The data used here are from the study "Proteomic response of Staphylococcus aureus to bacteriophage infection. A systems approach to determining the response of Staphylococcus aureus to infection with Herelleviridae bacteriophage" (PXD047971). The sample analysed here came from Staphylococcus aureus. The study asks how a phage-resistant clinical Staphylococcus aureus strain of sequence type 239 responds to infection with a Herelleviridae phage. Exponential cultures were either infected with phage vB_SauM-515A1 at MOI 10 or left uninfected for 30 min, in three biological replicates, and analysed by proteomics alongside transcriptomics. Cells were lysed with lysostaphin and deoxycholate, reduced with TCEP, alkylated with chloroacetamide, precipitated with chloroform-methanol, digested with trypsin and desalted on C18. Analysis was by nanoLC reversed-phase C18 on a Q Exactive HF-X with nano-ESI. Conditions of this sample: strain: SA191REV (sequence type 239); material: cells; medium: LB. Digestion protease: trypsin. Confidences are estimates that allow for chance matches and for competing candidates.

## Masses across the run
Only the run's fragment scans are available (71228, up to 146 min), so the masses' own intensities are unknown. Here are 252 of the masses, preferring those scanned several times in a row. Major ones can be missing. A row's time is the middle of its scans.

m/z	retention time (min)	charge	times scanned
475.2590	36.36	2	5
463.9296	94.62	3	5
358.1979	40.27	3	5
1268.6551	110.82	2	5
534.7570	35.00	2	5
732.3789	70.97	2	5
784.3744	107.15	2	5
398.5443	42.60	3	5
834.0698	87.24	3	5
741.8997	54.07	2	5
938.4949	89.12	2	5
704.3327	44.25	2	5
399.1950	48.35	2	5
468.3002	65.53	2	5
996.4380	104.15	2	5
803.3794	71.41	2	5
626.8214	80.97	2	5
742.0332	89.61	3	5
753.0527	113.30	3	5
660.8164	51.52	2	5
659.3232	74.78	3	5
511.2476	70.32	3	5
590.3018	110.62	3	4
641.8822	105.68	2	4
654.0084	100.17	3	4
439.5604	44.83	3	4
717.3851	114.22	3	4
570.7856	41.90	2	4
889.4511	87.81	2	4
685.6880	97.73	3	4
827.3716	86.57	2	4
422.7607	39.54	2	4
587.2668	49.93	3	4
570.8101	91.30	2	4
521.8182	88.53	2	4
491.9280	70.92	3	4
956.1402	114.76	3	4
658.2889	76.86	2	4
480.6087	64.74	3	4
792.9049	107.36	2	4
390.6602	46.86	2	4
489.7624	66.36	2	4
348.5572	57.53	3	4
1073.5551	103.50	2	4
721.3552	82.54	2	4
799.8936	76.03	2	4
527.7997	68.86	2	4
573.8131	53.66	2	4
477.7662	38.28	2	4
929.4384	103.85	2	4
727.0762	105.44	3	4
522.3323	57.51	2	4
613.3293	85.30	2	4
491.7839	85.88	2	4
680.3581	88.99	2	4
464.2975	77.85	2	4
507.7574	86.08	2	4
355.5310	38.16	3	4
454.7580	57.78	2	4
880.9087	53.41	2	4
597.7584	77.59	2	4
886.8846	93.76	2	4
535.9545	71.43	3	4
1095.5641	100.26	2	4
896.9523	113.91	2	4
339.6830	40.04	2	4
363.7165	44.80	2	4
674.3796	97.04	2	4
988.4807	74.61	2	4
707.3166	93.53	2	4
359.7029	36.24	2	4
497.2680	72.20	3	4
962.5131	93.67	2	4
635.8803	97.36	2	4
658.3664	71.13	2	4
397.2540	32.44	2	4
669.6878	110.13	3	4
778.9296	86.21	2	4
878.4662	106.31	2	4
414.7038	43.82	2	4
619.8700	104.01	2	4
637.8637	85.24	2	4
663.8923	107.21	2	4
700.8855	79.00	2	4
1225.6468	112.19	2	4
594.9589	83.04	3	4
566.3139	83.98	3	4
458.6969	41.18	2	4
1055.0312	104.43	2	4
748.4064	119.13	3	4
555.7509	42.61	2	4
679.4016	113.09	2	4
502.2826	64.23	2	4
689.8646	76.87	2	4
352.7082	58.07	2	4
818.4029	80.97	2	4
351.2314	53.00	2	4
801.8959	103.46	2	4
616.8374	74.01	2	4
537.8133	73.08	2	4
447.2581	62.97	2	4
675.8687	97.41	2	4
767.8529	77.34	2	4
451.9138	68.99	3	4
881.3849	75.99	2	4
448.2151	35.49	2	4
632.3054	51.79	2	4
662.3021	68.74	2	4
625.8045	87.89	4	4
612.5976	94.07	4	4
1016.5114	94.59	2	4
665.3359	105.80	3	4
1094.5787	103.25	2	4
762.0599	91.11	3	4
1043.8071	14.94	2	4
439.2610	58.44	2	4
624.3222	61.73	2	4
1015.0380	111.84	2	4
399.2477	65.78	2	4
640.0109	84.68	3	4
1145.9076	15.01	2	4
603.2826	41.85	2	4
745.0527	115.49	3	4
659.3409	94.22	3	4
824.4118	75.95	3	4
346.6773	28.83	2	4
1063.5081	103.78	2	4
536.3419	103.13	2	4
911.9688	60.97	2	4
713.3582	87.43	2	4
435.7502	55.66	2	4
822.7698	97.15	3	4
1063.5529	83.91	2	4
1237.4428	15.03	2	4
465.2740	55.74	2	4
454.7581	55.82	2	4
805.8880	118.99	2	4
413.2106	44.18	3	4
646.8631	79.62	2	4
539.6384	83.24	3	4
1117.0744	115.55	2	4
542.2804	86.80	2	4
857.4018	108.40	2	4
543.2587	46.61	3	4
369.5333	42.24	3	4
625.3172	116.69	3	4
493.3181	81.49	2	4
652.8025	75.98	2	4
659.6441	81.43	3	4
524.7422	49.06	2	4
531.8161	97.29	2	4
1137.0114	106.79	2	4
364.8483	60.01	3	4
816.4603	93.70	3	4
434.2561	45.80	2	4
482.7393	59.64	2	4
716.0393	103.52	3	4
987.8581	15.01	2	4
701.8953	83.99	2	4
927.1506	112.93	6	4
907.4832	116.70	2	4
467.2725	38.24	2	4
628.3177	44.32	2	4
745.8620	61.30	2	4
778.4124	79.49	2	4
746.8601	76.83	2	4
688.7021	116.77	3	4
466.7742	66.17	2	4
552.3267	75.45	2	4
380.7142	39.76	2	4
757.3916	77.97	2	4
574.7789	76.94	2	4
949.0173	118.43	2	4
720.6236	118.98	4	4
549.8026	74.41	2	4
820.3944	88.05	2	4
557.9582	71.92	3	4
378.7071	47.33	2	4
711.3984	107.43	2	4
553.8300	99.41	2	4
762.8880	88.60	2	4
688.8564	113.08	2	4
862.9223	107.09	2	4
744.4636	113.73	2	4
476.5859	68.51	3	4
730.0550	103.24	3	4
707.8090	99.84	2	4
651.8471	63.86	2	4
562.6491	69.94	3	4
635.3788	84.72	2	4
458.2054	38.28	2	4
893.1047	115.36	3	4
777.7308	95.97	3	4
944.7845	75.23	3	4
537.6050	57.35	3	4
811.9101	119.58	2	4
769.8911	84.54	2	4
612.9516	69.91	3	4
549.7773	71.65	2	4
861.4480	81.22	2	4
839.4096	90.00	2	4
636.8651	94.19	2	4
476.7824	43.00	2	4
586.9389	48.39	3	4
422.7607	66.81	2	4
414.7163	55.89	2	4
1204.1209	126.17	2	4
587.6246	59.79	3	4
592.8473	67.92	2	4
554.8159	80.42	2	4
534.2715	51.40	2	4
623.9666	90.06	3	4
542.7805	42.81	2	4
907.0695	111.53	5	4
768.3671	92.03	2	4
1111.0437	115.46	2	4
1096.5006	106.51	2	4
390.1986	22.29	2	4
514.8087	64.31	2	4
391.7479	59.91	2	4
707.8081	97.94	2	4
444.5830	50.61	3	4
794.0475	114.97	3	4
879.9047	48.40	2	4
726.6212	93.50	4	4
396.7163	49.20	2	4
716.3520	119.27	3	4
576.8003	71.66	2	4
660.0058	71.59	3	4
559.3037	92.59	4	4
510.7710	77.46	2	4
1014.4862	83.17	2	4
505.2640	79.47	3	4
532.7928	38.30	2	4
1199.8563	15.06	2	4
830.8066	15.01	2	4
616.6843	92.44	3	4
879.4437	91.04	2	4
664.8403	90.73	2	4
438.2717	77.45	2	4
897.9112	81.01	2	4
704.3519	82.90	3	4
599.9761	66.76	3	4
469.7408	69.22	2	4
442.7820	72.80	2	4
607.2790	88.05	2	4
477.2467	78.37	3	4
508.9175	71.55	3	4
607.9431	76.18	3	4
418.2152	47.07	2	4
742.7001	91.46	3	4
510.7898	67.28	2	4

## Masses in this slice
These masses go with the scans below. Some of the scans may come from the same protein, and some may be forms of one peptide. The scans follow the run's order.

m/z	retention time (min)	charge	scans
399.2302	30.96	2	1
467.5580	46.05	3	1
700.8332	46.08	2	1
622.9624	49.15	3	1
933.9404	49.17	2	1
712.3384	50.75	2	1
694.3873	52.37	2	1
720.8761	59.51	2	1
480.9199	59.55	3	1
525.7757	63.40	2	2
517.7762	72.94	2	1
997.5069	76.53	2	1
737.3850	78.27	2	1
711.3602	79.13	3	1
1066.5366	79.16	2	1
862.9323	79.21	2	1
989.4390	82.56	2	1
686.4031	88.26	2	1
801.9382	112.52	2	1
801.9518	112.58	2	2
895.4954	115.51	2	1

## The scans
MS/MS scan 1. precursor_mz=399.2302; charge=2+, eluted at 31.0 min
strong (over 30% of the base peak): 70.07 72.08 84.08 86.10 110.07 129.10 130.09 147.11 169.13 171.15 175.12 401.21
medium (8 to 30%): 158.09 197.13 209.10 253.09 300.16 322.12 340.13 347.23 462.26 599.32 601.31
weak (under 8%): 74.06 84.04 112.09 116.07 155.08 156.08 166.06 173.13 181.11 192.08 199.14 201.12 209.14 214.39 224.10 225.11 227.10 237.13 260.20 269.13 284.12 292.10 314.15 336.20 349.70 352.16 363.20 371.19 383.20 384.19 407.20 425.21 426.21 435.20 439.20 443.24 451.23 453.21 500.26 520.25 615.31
Peak assignments:
147.11  y1
260.20  y2
347.23  y3
462.26  y4
599.32  y5
300.16  y5²⁺
349.70  y6²⁺
199.14  b2
336.20  b3
451.23  b4
129.10  y1-H2O
130.09  y1-NH3
520.25  b5-H2O
171.15  a2
173.13  internal SI-CO
201.12  internal SI
209.14  internal VH-CO
237.13  internal VH
253.09  internal HD
322.12  internal HDS-H2O
340.13  internal HDS
352.16  internal VHD
439.20  internal VHDS
453.21  internal HDSI
72.08  imm V
84.08  imm K-NH3
86.10  imm L/I
110.07  imm H
Likeliest peptide: VVHDSIK [confident, 99%]
Source protein: PTS system trehalose-specific transporter subunit IIBC (treB, A0A380EG64)

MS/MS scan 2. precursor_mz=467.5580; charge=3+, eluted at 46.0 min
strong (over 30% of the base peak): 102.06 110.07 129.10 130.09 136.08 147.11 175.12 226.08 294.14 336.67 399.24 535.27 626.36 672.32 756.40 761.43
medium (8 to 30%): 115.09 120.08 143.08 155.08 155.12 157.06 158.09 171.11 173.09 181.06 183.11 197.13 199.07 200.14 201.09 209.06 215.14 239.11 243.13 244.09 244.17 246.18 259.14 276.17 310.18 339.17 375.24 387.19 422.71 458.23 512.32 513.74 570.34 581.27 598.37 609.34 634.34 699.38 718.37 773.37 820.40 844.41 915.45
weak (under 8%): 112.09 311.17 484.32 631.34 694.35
Peak assignments:
175.12  y1
276.17  y2
375.24  y3
535.27  y4
672.32  y5
336.67  y5²⁺
773.37  y6
387.19  y6²⁺
844.41  y7
422.71  y7²⁺
915.45  y8
458.23  y8²⁺
244.09  b2
158.09  y1-NH3
259.14  y2-NH3
513.74  y9-H2O²⁺
226.08  b2-H2O
339.17  b3-H2O
102.06  a1
110.07  imm H
112.09  imm R-NH3
Likeliest peptide: ENLEAATHC[Carbamidomethyl]VTR [confident, 99%]
Source protein: PTS system trehalose-specific transporter subunit IIBC (treB, A0A380EG64)

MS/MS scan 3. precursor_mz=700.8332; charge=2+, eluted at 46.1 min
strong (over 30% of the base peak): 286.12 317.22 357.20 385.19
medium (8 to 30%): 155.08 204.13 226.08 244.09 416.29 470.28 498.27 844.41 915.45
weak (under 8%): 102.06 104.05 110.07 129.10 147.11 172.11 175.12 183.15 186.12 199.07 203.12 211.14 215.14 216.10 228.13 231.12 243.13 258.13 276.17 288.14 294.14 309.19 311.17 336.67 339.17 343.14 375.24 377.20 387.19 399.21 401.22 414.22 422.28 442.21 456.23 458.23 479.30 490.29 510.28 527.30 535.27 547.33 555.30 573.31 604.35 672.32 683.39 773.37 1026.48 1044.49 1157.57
Same neutral mass as scan 2, in a different charge state and at about the same time. The peaks in common include that scan's y3, y4, y5, y6, y6²⁺, y7, y8 and y8²⁺.
Peak assignments:
175.12  y1
276.17  y2
375.24  y3
535.27  y4
672.32  y5
773.37  y6
387.19  y6²⁺
844.41  y7
915.45  y8
458.23  y8²⁺
1044.49  y9
1157.57  y10
244.09  b2
1026.48  y9-H2O
226.08  b2-H2O
339.17  b3-H2O
102.06  a1
216.10  a2
110.07  imm H
Likeliest peptide: ENLEAATHC[Carbamidomethyl]VTR [confident, 99%]
Source protein: PTS system trehalose-specific transporter subunit IIBC (treB, A0A380EG64)

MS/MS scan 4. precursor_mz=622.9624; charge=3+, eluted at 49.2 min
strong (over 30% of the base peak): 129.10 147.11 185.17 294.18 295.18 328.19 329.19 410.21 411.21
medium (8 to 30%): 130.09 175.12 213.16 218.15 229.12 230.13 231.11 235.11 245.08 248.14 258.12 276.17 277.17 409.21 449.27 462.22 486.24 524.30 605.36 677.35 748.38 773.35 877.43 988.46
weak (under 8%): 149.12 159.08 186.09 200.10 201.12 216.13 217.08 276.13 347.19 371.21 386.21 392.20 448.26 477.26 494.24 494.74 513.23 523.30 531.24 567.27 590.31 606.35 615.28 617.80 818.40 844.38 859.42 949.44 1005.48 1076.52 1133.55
Peak assignments:
147.11  y1
218.15  y2
347.19  y3
462.22  y4
590.31  y5
677.35  y6
748.38  y7
877.43  y8
1005.48  y9
1076.52  y10
1133.55  y11
567.27  y11²⁺
617.80  y12²⁺
276.13  b2
129.10  y1-H2O
130.09  y1-NH3
201.12  y2-NH3
859.42  y8-H2O
988.46  y9-NH3
494.24  y9-H2O²⁺
494.74  y9-NH3²⁺
258.12  b2-H2O
371.21  b3-H2O
486.24  b4-H2O
615.28  b5-H2O
773.35  b7-H2O
844.38  b8-H2O
248.14  a2
Likeliest peptide: QFIDETGAQEASKDEAK [confident, 99%]
Source protein: PTS system trehalose-specific transporter subunit IIBC (treB, A0A380EG64)

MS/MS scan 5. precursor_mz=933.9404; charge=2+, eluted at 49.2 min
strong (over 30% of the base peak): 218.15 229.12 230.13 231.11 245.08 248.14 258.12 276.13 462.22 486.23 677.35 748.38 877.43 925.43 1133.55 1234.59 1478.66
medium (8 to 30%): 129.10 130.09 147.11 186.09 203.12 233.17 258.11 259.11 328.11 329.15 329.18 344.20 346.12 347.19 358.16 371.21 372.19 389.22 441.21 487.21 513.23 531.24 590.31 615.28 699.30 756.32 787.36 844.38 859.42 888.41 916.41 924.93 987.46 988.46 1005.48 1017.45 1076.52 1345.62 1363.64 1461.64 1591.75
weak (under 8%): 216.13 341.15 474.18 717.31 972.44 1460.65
Same neutral mass as scan 4, in a different charge state and at about the same time. Shared peaks include that scan's y4, y5, y6, y7, y8, y9, y10 and y11.
Peak assignments:
147.11  y1
218.15  y2
347.19  y3
462.22  y4
590.31  y5
677.35  y6
748.38  y7
877.43  y8
1005.48  y9
1076.52  y10
1133.55  y11
1234.59  y12
1363.64  y13
1478.66  y14
1591.75  y15
276.13  b2
389.22  b3
129.10  y1-H2O
130.09  y1-NH3
329.18  y3-H2O
859.42  y8-H2O
988.46  y9-NH3
1345.62  y13-H2O
1460.65  y14-H2O
1461.64  y14-NH3
258.12  b2-H2O
259.11  b2-NH3
371.21  b3-H2O
372.19  b3-NH3
486.23  b4-H2O
487.21  b4-NH3
615.28  b5-H2O
717.31  b6-NH3
844.38  b8-H2O
972.44  b9-H2O
248.14  a2
924.93  precursor-H2O²⁺
925.43  precursor-NH3²⁺
216.13  internal SK
229.12  internal ID
245.08  internal DE
258.11  internal QE
328.11  internal DET-H2O
329.15  internal AQE
346.12  internal DET
358.16  internal IDE
Likeliest peptide: QFIDETGAQEASKDEAK [confident, 99%]
Source protein: PTS system trehalose-specific transporter subunit IIBC (treB, A0A380EG64)

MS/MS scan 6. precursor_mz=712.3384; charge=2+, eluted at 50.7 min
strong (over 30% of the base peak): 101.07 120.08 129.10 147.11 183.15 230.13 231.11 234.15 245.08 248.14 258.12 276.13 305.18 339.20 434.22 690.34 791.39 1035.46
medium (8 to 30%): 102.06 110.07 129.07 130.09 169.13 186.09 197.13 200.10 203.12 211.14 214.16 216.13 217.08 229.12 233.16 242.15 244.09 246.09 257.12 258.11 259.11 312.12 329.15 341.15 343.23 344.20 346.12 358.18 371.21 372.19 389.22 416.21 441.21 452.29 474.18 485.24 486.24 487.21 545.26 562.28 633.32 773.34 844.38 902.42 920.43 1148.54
Against scan 4, the neutral mass is about 443.20 Da lighter. Shared peaks include that scan's b2 and y1. Shifted by that mass: scan 4's y6 to 234.15 (y2 here), y7 to 305.18 (y3 here), y8 to 434.22 (y4 here), y9 to 562.28 (y5 here), y10 to 633.32 (y6 here).
Peak assignments:
147.11  y1
234.15  y2
305.18  y3
434.22  y4
562.28  y5
633.32  y6
690.34  y7
791.39  y8
920.43  y9
1035.46  y10
1148.54  y11
276.13  b2
389.22  b3
129.10  y1-H2O
130.09  y1-NH3
216.13  y2-H2O
416.21  y4-H2O
545.26  y5-NH3
902.42  y9-H2O
258.12  b2-H2O
259.11  b2-NH3
371.21  b3-H2O
372.19  b3-NH3
486.24  b4-H2O
773.34  b7-H2O
844.38  b8-H2O
101.07  a1
248.14  a2
129.07  internal GA
200.10  internal AQ
217.08  internal DE-CO
229.12  internal ID
245.08  internal DE
257.12  internal GAQ
258.11  internal QE
329.15  internal AQE
346.12  internal DET
358.18  internal TGAQ
102.06  imm E
120.08  imm F
Likeliest peptide: QFIDETGAQEASK [confident, 99%]
Source protein: PTS system trehalose-specific transporter subunit IIBC (treB, A0A380EG64)

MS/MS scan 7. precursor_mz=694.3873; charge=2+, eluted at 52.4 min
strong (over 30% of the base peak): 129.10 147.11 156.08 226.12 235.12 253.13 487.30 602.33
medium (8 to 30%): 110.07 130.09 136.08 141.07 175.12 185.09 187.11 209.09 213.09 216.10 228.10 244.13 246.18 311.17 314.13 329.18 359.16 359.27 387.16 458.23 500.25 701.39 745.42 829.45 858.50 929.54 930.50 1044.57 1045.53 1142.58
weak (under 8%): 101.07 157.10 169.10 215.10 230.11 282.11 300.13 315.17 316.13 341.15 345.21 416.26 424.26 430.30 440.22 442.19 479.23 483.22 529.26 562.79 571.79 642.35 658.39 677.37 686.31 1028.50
Peak assignments:
147.11  y1
246.18  y2
359.27  y3
430.30  y4
658.39  y6
745.42  y7
858.50  y8
929.54  y9
1044.57  y10
215.10  b2
458.23  b4
529.26  b5
642.35  b6
1028.50  b10
129.10  y1-H2O
130.09  y1-NH3
440.22  b4-H2O
562.79  b11-NH3²⁺
187.11  a2
300.13  internal NNA
315.17  internal KDA
316.13  internal SNN
359.16  internal DKD
387.16  internal SNNA
Likeliest peptide: VDKDALSNNALVK as its M+1 isotope [confident, 99%]
Source protein: PTS system trehalose-specific transporter subunit IIBC (treB, A0A380EG64)

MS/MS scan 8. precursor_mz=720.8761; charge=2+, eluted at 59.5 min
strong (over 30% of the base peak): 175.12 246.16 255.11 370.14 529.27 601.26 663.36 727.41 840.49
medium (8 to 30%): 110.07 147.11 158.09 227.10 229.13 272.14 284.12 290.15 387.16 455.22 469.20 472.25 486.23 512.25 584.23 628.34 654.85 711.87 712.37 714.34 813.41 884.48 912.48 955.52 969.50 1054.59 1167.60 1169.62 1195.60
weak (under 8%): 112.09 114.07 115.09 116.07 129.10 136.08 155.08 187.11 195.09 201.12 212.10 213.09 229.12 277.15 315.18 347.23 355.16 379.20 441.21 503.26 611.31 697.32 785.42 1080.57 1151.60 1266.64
Peak assignments:
175.12  y1
246.16  y2
472.25  y4
529.27  y5
628.34  y6
727.41  y7
840.49  y8
955.52  y9
1054.59  y10
1169.62  y11
663.36  y12²⁺
272.14  b2
387.16  b3
486.23  b4
601.26  b5
714.34  b6
813.41  b7
912.48  b8
969.50  b9
1195.60  b11
1266.64  b12
158.09  y1-NH3
229.13  y2-NH3
455.22  y4-NH3
512.25  y5-NH3
611.31  y6-NH3
1151.60  y11-H2O
654.85  y12-NH3²⁺
255.11  b2-NH3
370.14  b3-NH3
469.20  b4-NH3
584.23  b5-NH3
697.32  b6-NH3
785.42  a7
884.48  a8
1167.60  a11
711.87  precursor-H2O²⁺
712.37  precursor-NH3²⁺
155.08  internal GP
201.12  internal DI-CO
227.10  internal PE
229.12  internal DI
284.12  internal GPE
355.16  internal GPEA
112.09  imm R-NH3
Likeliest peptide: DRDVDIVVGPEAR [confident, 99%]
Source protein: Adenine phosphoribosyltransferase (apt, P68780)

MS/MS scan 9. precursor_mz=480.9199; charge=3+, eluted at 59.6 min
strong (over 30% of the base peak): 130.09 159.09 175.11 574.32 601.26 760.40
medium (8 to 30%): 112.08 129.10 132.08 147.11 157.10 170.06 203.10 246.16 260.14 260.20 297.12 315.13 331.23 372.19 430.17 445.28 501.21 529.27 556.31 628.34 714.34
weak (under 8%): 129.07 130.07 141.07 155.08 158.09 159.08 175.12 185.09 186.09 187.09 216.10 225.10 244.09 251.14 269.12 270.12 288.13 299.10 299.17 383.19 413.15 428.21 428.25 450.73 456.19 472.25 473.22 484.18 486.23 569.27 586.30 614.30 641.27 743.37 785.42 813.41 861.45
The same neutral mass as scan 8, in a different charge state and at about the same time. Recurring here: that scan's b5, b6, b7, y1, y2, y4, y5 and y6.
Peak assignments:
175.12  y1
246.16  y2
472.25  y4
529.27  y5
628.34  y6
486.23  b4
601.26  b5
714.34  b6
813.41  b7
158.09  y1-NH3
785.42  a7
Likeliest peptide: DRDVDIVVGPEAR [probable, 90%]
Source protein: Adenine phosphoribosyltransferase (apt, P68780)
Likely co-fragmented peptide: TTWENALK, 2+, precursor 481.75. Ions: y1 147.11, b2 203.10, y2 260.20, y3 331.23, y4 445.28, y5 574.32, y6 760.40, y7 861.45

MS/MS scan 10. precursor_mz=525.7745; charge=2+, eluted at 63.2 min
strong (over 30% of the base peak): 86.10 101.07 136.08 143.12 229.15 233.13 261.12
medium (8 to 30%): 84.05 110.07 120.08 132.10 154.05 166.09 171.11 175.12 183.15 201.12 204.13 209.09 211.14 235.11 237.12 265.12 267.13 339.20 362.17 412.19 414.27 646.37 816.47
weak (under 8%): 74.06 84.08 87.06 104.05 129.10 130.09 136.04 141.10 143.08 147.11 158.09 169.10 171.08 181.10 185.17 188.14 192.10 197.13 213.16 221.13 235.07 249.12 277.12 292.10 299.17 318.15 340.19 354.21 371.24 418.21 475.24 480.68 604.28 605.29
Peak assignments:
175.12  y1
371.24  y3
646.37  y6
816.47  y8
235.07  b2
292.10  b3
158.09  y1-NH3
354.21  y3-NH3
171.08  b2-CH4SO
86.10  imm L/I
104.05  imm M
120.08  imm F
Likeliest peptide: SM[Oxidation]GIGFAPVR [possible, 50%]
Source protein: Adenine phosphoribosyltransferase (apt, P68780), if the peptide is right

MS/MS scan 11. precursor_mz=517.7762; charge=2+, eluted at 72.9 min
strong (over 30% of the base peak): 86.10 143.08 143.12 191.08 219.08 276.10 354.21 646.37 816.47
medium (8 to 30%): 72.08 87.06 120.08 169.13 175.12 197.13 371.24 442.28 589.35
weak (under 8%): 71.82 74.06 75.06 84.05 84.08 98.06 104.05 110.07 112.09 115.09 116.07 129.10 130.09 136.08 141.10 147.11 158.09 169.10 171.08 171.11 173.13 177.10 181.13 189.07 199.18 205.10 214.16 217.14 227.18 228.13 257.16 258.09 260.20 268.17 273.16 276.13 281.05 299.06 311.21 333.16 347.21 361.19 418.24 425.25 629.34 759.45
Peak assignments:
175.12  y1
371.24  y3
442.28  y4
589.35  y5
646.37  y6
759.45  y7
816.47  y8
219.08  b2
276.10  b3
158.09  y1-NH3
257.16  y2-NH3
354.21  y3-NH3
425.25  y4-NH3
629.34  y6-NH3
258.09  b3-H2O
191.08  a2
141.10  internal AP-CO
143.12  internal GI-CO
169.10  internal AP
169.13  internal PV-CO
171.11  internal GI
177.10  internal GF-CO
189.07  internal MG
197.13  internal PV
205.10  internal GF
228.13  internal GIG
268.17  internal APV
276.13  internal GFA
72.08  imm V
86.10  imm L/I
104.05  imm M
112.09  imm R-NH3
120.08  imm F
Likeliest peptide: SMGIGFAPVR [confident, 99%]
Source protein: Adenine phosphoribosyltransferase (apt, P68780)

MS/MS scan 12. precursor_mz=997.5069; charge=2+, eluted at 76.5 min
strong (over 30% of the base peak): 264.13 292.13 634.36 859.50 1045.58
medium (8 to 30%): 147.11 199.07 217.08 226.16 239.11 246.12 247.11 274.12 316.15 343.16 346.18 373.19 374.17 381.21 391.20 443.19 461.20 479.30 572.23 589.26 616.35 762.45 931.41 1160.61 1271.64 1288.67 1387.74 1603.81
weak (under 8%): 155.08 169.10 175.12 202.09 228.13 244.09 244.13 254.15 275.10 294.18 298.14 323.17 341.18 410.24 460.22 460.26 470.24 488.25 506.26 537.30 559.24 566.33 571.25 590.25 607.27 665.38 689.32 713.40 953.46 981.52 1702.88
Peak assignments:
147.11  y1
294.18  y2
381.21  y3
537.30  y5
634.36  y6
762.45  y7
859.50  y8
1045.58  y9
1160.61  y10
1288.67  y11
1387.74  y12
1603.81  y14
1702.88  y15
292.13  b2
391.20  b3
607.27  b5
616.35  y6-H2O
1271.64  y11-NH3
274.12  b2-H2O
275.10  b2-NH3
373.19  b3-H2O
374.17  b3-NH3
460.22  b4-H2O
461.20  b4-NH3
589.26  b5-H2O
590.25  b5-NH3
689.32  b6-NH3
931.41  b8-H2O
264.13  a2
155.08  internal PG
199.07  internal SE-H2O
217.08  internal SE
226.16  internal PK
228.13  internal VQ
244.09  internal QD
244.13  internal GVS
254.15  internal PGV
298.14  internal VSE-H2O
316.15  internal VSE
341.18  internal PGVS
343.16  internal VQD
479.30  internal PKPGV
488.25  internal PGVSF
566.33  internal PKPGVS
Likeliest peptide: QYVSEVQDWPKPGVSFK [confident, 99%]
Source protein: Adenine phosphoribosyltransferase (apt, P68780)

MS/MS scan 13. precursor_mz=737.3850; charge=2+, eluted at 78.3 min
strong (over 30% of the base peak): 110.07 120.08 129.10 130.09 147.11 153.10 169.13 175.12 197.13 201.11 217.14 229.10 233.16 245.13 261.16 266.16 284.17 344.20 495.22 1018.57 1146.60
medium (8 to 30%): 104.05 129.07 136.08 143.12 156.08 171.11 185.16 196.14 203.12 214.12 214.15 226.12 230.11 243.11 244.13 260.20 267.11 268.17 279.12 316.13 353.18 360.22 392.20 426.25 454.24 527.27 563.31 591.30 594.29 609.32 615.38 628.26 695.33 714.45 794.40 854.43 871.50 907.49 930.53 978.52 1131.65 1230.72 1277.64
Peak assignments:
147.11  y1
260.20  y2
615.38  y5
714.45  y6
930.53  y8
1146.60  y10
1277.64  y11
197.13  b2
129.10  y1-H2O
130.09  y1-NH3
169.13  a2
316.13  internal PMS
104.05  imm M
Likeliest peptide: VPMSESEVNQLLK [confident, 99%]
Source protein: Autolysin (E1948_12190, A0AAE6KBP4)

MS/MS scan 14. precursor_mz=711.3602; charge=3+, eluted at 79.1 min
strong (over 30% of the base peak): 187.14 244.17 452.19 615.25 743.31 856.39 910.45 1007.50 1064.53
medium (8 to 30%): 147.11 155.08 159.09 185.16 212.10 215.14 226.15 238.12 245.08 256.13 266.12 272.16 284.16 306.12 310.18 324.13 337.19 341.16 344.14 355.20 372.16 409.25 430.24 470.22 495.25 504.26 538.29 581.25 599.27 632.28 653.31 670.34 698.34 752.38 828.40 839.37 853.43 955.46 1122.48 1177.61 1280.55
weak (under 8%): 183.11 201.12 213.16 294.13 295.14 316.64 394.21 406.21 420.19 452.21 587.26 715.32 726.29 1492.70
Peak assignments:
147.11  y1
310.18  y2
409.25  y3
538.29  y4
653.31  y5
752.38  y6
853.43  y7
910.45  y8
1007.50  y9
504.26  y9²⁺
1064.53  y10
1177.61  y11
324.13  b3
452.19  b4
615.25  b5
743.31  b6
372.16  b6²⁺
856.39  b7
955.46  b8
495.25  y9-H2O²⁺
306.12  b3-H2O
726.29  b6-NH3
839.37  b7-NH3
420.19  b7-NH3²⁺
587.26  a5
715.32  a6
828.40  a7
155.08  internal GP
183.11  internal TV-H2O
185.16  internal IV-CO
201.12  internal TV
212.10  internal GPG
213.16  internal IV
238.12  internal PGT-H2O
245.08  internal DE
256.13  internal PGT
266.12  internal HQ
344.14  internal VDE
355.20  internal PGTV
470.22  internal PGTVD
599.27  internal PGTVDE
Likeliest peptide: ADHQYQIVIGPGTVDEVYK [confident, 99%]
Source protein: PTS system trehalose-specific transporter subunit IIBC (treB, A0A380EG64)

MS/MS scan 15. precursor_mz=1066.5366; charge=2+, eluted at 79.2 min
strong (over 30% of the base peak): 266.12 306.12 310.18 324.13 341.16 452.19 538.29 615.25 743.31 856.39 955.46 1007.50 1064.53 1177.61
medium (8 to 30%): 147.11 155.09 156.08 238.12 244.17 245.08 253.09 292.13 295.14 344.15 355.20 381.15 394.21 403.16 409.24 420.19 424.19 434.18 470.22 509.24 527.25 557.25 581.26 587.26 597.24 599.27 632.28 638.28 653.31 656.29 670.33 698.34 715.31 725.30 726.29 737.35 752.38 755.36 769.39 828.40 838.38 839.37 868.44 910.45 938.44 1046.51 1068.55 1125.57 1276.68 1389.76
Same neutral mass as scan 14, in a different charge state and at about the same time. Recurring here: that scan's y3, y4, y5, y6, y8, y9, y10 and y11.
Peak assignments:
147.11  y1
310.18  y2
409.24  y3
538.29  y4
653.31  y5
752.38  y6
910.45  y8
1007.50  y9
1064.53  y10
1177.61  y11
1276.68  y12
1389.76  y13
324.13  b3
452.19  b4
615.25  b5
743.31  b6
856.39  b7
955.46  b8
1068.55  b9
1125.57  b10
1046.51  y10-H2O
306.12  b3-H2O
434.18  b4-H2O
597.24  b5-H2O
725.30  b6-H2O
726.29  b6-NH3
838.38  b7-H2O
839.37  b7-NH3
938.44  b8-NH3
424.19  a4
587.26  a5
715.31  a6
828.40  a7
245.08  internal DE
253.09  internal DH
266.12  internal HQ
292.13  internal QY
344.15  internal VDE
355.20  internal PGTV
381.15  internal DHQ
420.19  internal QYQ
470.22  internal PGTVD
557.25  internal HQYQ
599.27  internal PGTVDE
Likeliest peptide: ADHQYQIVIGPGTVDEVYK [confident, 99%]
Source protein: PTS system trehalose-specific transporter subunit IIBC (treB, A0A380EG64)

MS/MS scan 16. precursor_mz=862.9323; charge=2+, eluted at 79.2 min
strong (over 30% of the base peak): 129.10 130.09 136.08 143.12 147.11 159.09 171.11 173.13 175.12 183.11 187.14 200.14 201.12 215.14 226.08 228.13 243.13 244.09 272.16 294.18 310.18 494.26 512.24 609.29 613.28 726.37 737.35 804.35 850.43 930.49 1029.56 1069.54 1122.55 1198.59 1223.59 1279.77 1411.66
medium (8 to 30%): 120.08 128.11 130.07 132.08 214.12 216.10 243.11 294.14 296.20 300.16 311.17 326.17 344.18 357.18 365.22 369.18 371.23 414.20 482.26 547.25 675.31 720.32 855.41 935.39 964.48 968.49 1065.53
Peak assignments:
147.11  y1
294.18  y2
365.22  y3
494.26  y4
609.29  y5
737.35  y6
850.43  y7
964.48  y8
1065.53  y9
1122.55  y10
1223.59  y11
1411.66  y13
201.12  b2
371.23  b4
129.10  y1-H2O
130.09  y1-NH3
720.32  y6-NH3
183.11  b2-H2O
296.20  b3-H2O
173.13  a2
272.16  internal TLG
357.18  internal LQD
120.08  imm F
Likeliest peptide: VTLGMTGTNLQDEAFK [confident, 99%]
Source protein: Cytosolic protein (ACR79_13460, A0A133PZE9)

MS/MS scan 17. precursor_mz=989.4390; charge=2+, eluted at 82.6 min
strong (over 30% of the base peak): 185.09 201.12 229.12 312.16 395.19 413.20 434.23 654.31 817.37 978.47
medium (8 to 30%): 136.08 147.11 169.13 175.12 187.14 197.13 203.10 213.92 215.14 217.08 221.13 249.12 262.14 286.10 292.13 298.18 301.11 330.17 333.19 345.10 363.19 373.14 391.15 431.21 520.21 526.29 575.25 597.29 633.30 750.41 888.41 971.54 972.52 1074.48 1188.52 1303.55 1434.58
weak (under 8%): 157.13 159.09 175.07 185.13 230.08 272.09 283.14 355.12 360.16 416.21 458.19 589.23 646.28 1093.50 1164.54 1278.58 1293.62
Peak assignments:
147.11  y1
262.14  y2
363.19  y3
434.23  y4
597.29  y5
654.31  y6
817.37  y7
888.41  y8
1074.48  y10
1188.52  y11
1303.55  y12
1434.58  y13
229.12  b2
330.17  b3
431.21  b4
416.21  y4-H2O
312.16  b3-H2O
413.20  b4-H2O
526.29  b5-H2O
201.12  a2
185.09  internal TT-H2O
187.14  internal IT-CO
197.13  internal IT-H2O
203.10  internal TT
215.14  internal IT
217.08  internal TD
230.08  internal DN
292.13  internal AYG
301.11  internal NGE
360.16  internal IMD
136.08  imm Y
Likeliest peptide: DITTIMDNGEAYGYATDK [confident, 99%]
Source protein: Adenine phosphoribosyltransferase (apt, P68780)

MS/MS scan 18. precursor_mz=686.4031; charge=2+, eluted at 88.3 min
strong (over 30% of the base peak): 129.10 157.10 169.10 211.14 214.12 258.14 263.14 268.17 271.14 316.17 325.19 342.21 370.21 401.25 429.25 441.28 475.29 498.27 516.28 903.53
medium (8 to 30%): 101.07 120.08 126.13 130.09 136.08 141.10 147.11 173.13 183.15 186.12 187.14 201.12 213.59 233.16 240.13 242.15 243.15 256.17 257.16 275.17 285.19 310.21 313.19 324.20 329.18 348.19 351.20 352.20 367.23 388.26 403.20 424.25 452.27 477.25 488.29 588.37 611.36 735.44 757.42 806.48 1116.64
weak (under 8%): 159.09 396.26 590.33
Peak assignments:
147.11  y1
275.17  y2
388.26  y3
475.29  y4
588.37  y5
735.44  y6
806.48  y7
903.53  y8
452.27  y8²⁺
1116.64  y11
157.10  b2
256.17  b3
313.19  b4
370.21  b5
130.09  y1-NH3
257.16  y2-H2O
258.14  y2-NH3
352.20  b5-H2O
129.10  a2
285.19  a4
342.21  a5
214.12  internal GVG
268.17  internal VPA
271.14  internal GVGG
316.17  internal PAF
325.19  internal GVPA
329.18  internal SIQ
348.19  internal FIS
429.25  internal PAFI
516.28  internal PAFIS
101.07  imm Q
120.08  imm F
Likeliest peptide: VGVGGVPAFISIQK [confident, 99%]
Source protein: PTS system trehalose-specific transporter subunit IIBC (treB, A0A380EG64)

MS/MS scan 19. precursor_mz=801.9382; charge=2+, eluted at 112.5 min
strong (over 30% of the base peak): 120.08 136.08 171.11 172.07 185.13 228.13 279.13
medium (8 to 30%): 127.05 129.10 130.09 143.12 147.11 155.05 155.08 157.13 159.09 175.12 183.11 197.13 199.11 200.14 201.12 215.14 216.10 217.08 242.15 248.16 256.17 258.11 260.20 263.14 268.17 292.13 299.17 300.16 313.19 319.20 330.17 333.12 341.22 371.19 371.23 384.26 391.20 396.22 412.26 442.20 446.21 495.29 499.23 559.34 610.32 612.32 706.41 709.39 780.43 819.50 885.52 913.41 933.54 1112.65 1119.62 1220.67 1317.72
Peak assignments:
147.11  y1
260.20  y2
559.34  y5
706.41  y6
819.50  y7
933.54  y8
1119.62  y9
1220.67  y10
1317.72  y11
172.07  b2
129.10  y1-H2O
130.09  y1-NH3
371.23  y3-H2O
155.05  b2-NH3
300.16  internal GLE
499.23  internal PTWN
612.32  internal PTWNL
120.08  imm F
159.09  imm W
Likeliest peptide: GNIPTWNLFGLEIK as its M+1 isotope [confident, 99%]
Source protein: PTS system trehalose-specific transporter subunit IIBC (treB, A0A380EG64)

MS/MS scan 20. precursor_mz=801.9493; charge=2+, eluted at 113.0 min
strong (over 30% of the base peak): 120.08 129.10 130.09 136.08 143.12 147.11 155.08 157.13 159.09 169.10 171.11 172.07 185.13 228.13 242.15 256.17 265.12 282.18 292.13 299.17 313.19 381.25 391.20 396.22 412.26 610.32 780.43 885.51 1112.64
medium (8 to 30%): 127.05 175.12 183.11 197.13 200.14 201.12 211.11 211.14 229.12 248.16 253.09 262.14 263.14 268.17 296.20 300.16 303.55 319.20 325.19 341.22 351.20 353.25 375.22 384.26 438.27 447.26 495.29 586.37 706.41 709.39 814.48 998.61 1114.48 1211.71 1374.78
Peak assignments:
147.11  y1
706.41  y6
172.07  b2
129.10  y1-H2O
130.09  y1-NH3
120.08  imm F
159.09  imm W
Likeliest peptide: GNIPTWNLFGLEIK as its M+1 isotope [unlikely, 30%]
Source protein: PTS system trehalose-specific transporter subunit IIBC (treB, A0A380EG64), if the peptide is right

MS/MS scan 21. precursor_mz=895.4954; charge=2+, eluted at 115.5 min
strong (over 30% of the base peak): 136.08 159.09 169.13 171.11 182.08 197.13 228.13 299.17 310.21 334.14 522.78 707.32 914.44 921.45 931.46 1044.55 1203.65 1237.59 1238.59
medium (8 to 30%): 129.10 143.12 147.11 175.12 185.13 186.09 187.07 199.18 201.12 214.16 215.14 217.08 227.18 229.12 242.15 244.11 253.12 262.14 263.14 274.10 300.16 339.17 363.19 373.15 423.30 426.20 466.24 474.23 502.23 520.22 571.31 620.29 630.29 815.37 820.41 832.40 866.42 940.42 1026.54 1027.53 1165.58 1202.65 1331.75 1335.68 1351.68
Peak assignments:
182.08  y1
253.12  y2
242.15  b2
832.40  b7
931.46  b8
1044.55  b9
339.17  b3-NH3
502.23  b4-NH3
630.29  b5-NH3
815.37  b7-NH3
914.44  b8-NH3
1026.54  b9-H2O
1027.53  b9-NH3
214.16  a2
310.21  internal VLP
423.30  internal LPVL
136.08  imm Y
Likeliest peptide: QLNYQGQVLPVLIAAY [probable, 90%]
Source protein: PTS system trehalose-specific transporter subunit IIBC (treB, A0A380EG64)

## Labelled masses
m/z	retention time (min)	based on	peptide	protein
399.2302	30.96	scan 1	VVHDSIK	treB
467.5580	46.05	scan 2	ENLEAATHC[Carbamidomethyl]VTR	treB
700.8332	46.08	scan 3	ENLEAATHC[Carbamidomethyl]VTR	treB
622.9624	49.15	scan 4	QFIDETGAQEASKDEAK	treB
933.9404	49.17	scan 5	QFIDETGAQEASKDEAK	treB
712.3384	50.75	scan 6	QFIDETGAQEASK	treB
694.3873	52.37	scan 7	VDKDALSNNALVK as its M+1 isotope	treB
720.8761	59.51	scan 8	DRDVDIVVGPEAR	apt
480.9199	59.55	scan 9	DRDVDIVVGPEAR	apt
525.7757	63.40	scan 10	SM[Oxidation]GIGFAPVR (uncertain)	apt, if the peptide is right
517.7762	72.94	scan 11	SMGIGFAPVR	apt
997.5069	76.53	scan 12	QYVSEVQDWPKPGVSFK	apt
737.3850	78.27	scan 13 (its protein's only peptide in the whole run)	VPMSESEVNQLLK	Autolysin (A0AAE6KBP4) (rests on one peptide)
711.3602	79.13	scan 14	ADHQYQIVIGPGTVDEVYK	treB
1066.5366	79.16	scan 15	ADHQYQIVIGPGTVDEVYK	treB
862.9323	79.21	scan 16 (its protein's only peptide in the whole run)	VTLGMTGTNLQDEAFK	Cytosolic protein (A0A133PZE9) (rests on one peptide)
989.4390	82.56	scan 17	DITTIMDNGEAYGYATDK	apt
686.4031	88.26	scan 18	VGVGGVPAFISIQK	treB
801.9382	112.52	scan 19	GNIPTWNLFGLEIK as its M+1 isotope	treB
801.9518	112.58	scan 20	GNIPTWNLFGLEIK as its M+1 isotope (only a guess)	treB, if the peptide is right
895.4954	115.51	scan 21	QLNYQGQVLPVLIAAY	treB

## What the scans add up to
- Scans 1, 2, 3, 4, 5, 6, 7, 14, 15, 18, 19 and 21: 9 peptides of PTS system trehalose-specific transporter subunit IIBC (treB, A0A380EG64). These scans cover residues 19-30, 41-53, 58-93, 210-239, 251-257 and 424-437 of its 501 residues. Scan 20 may belong here too.
- Scans 8, 9, 11, 12 and 17: 4 peptides of Adenine phosphoribosyltransferase (apt, P68780). These scans cover residues 5-39, 46-58 and 69-78 of its 172 residues. Scan 10 may belong here too.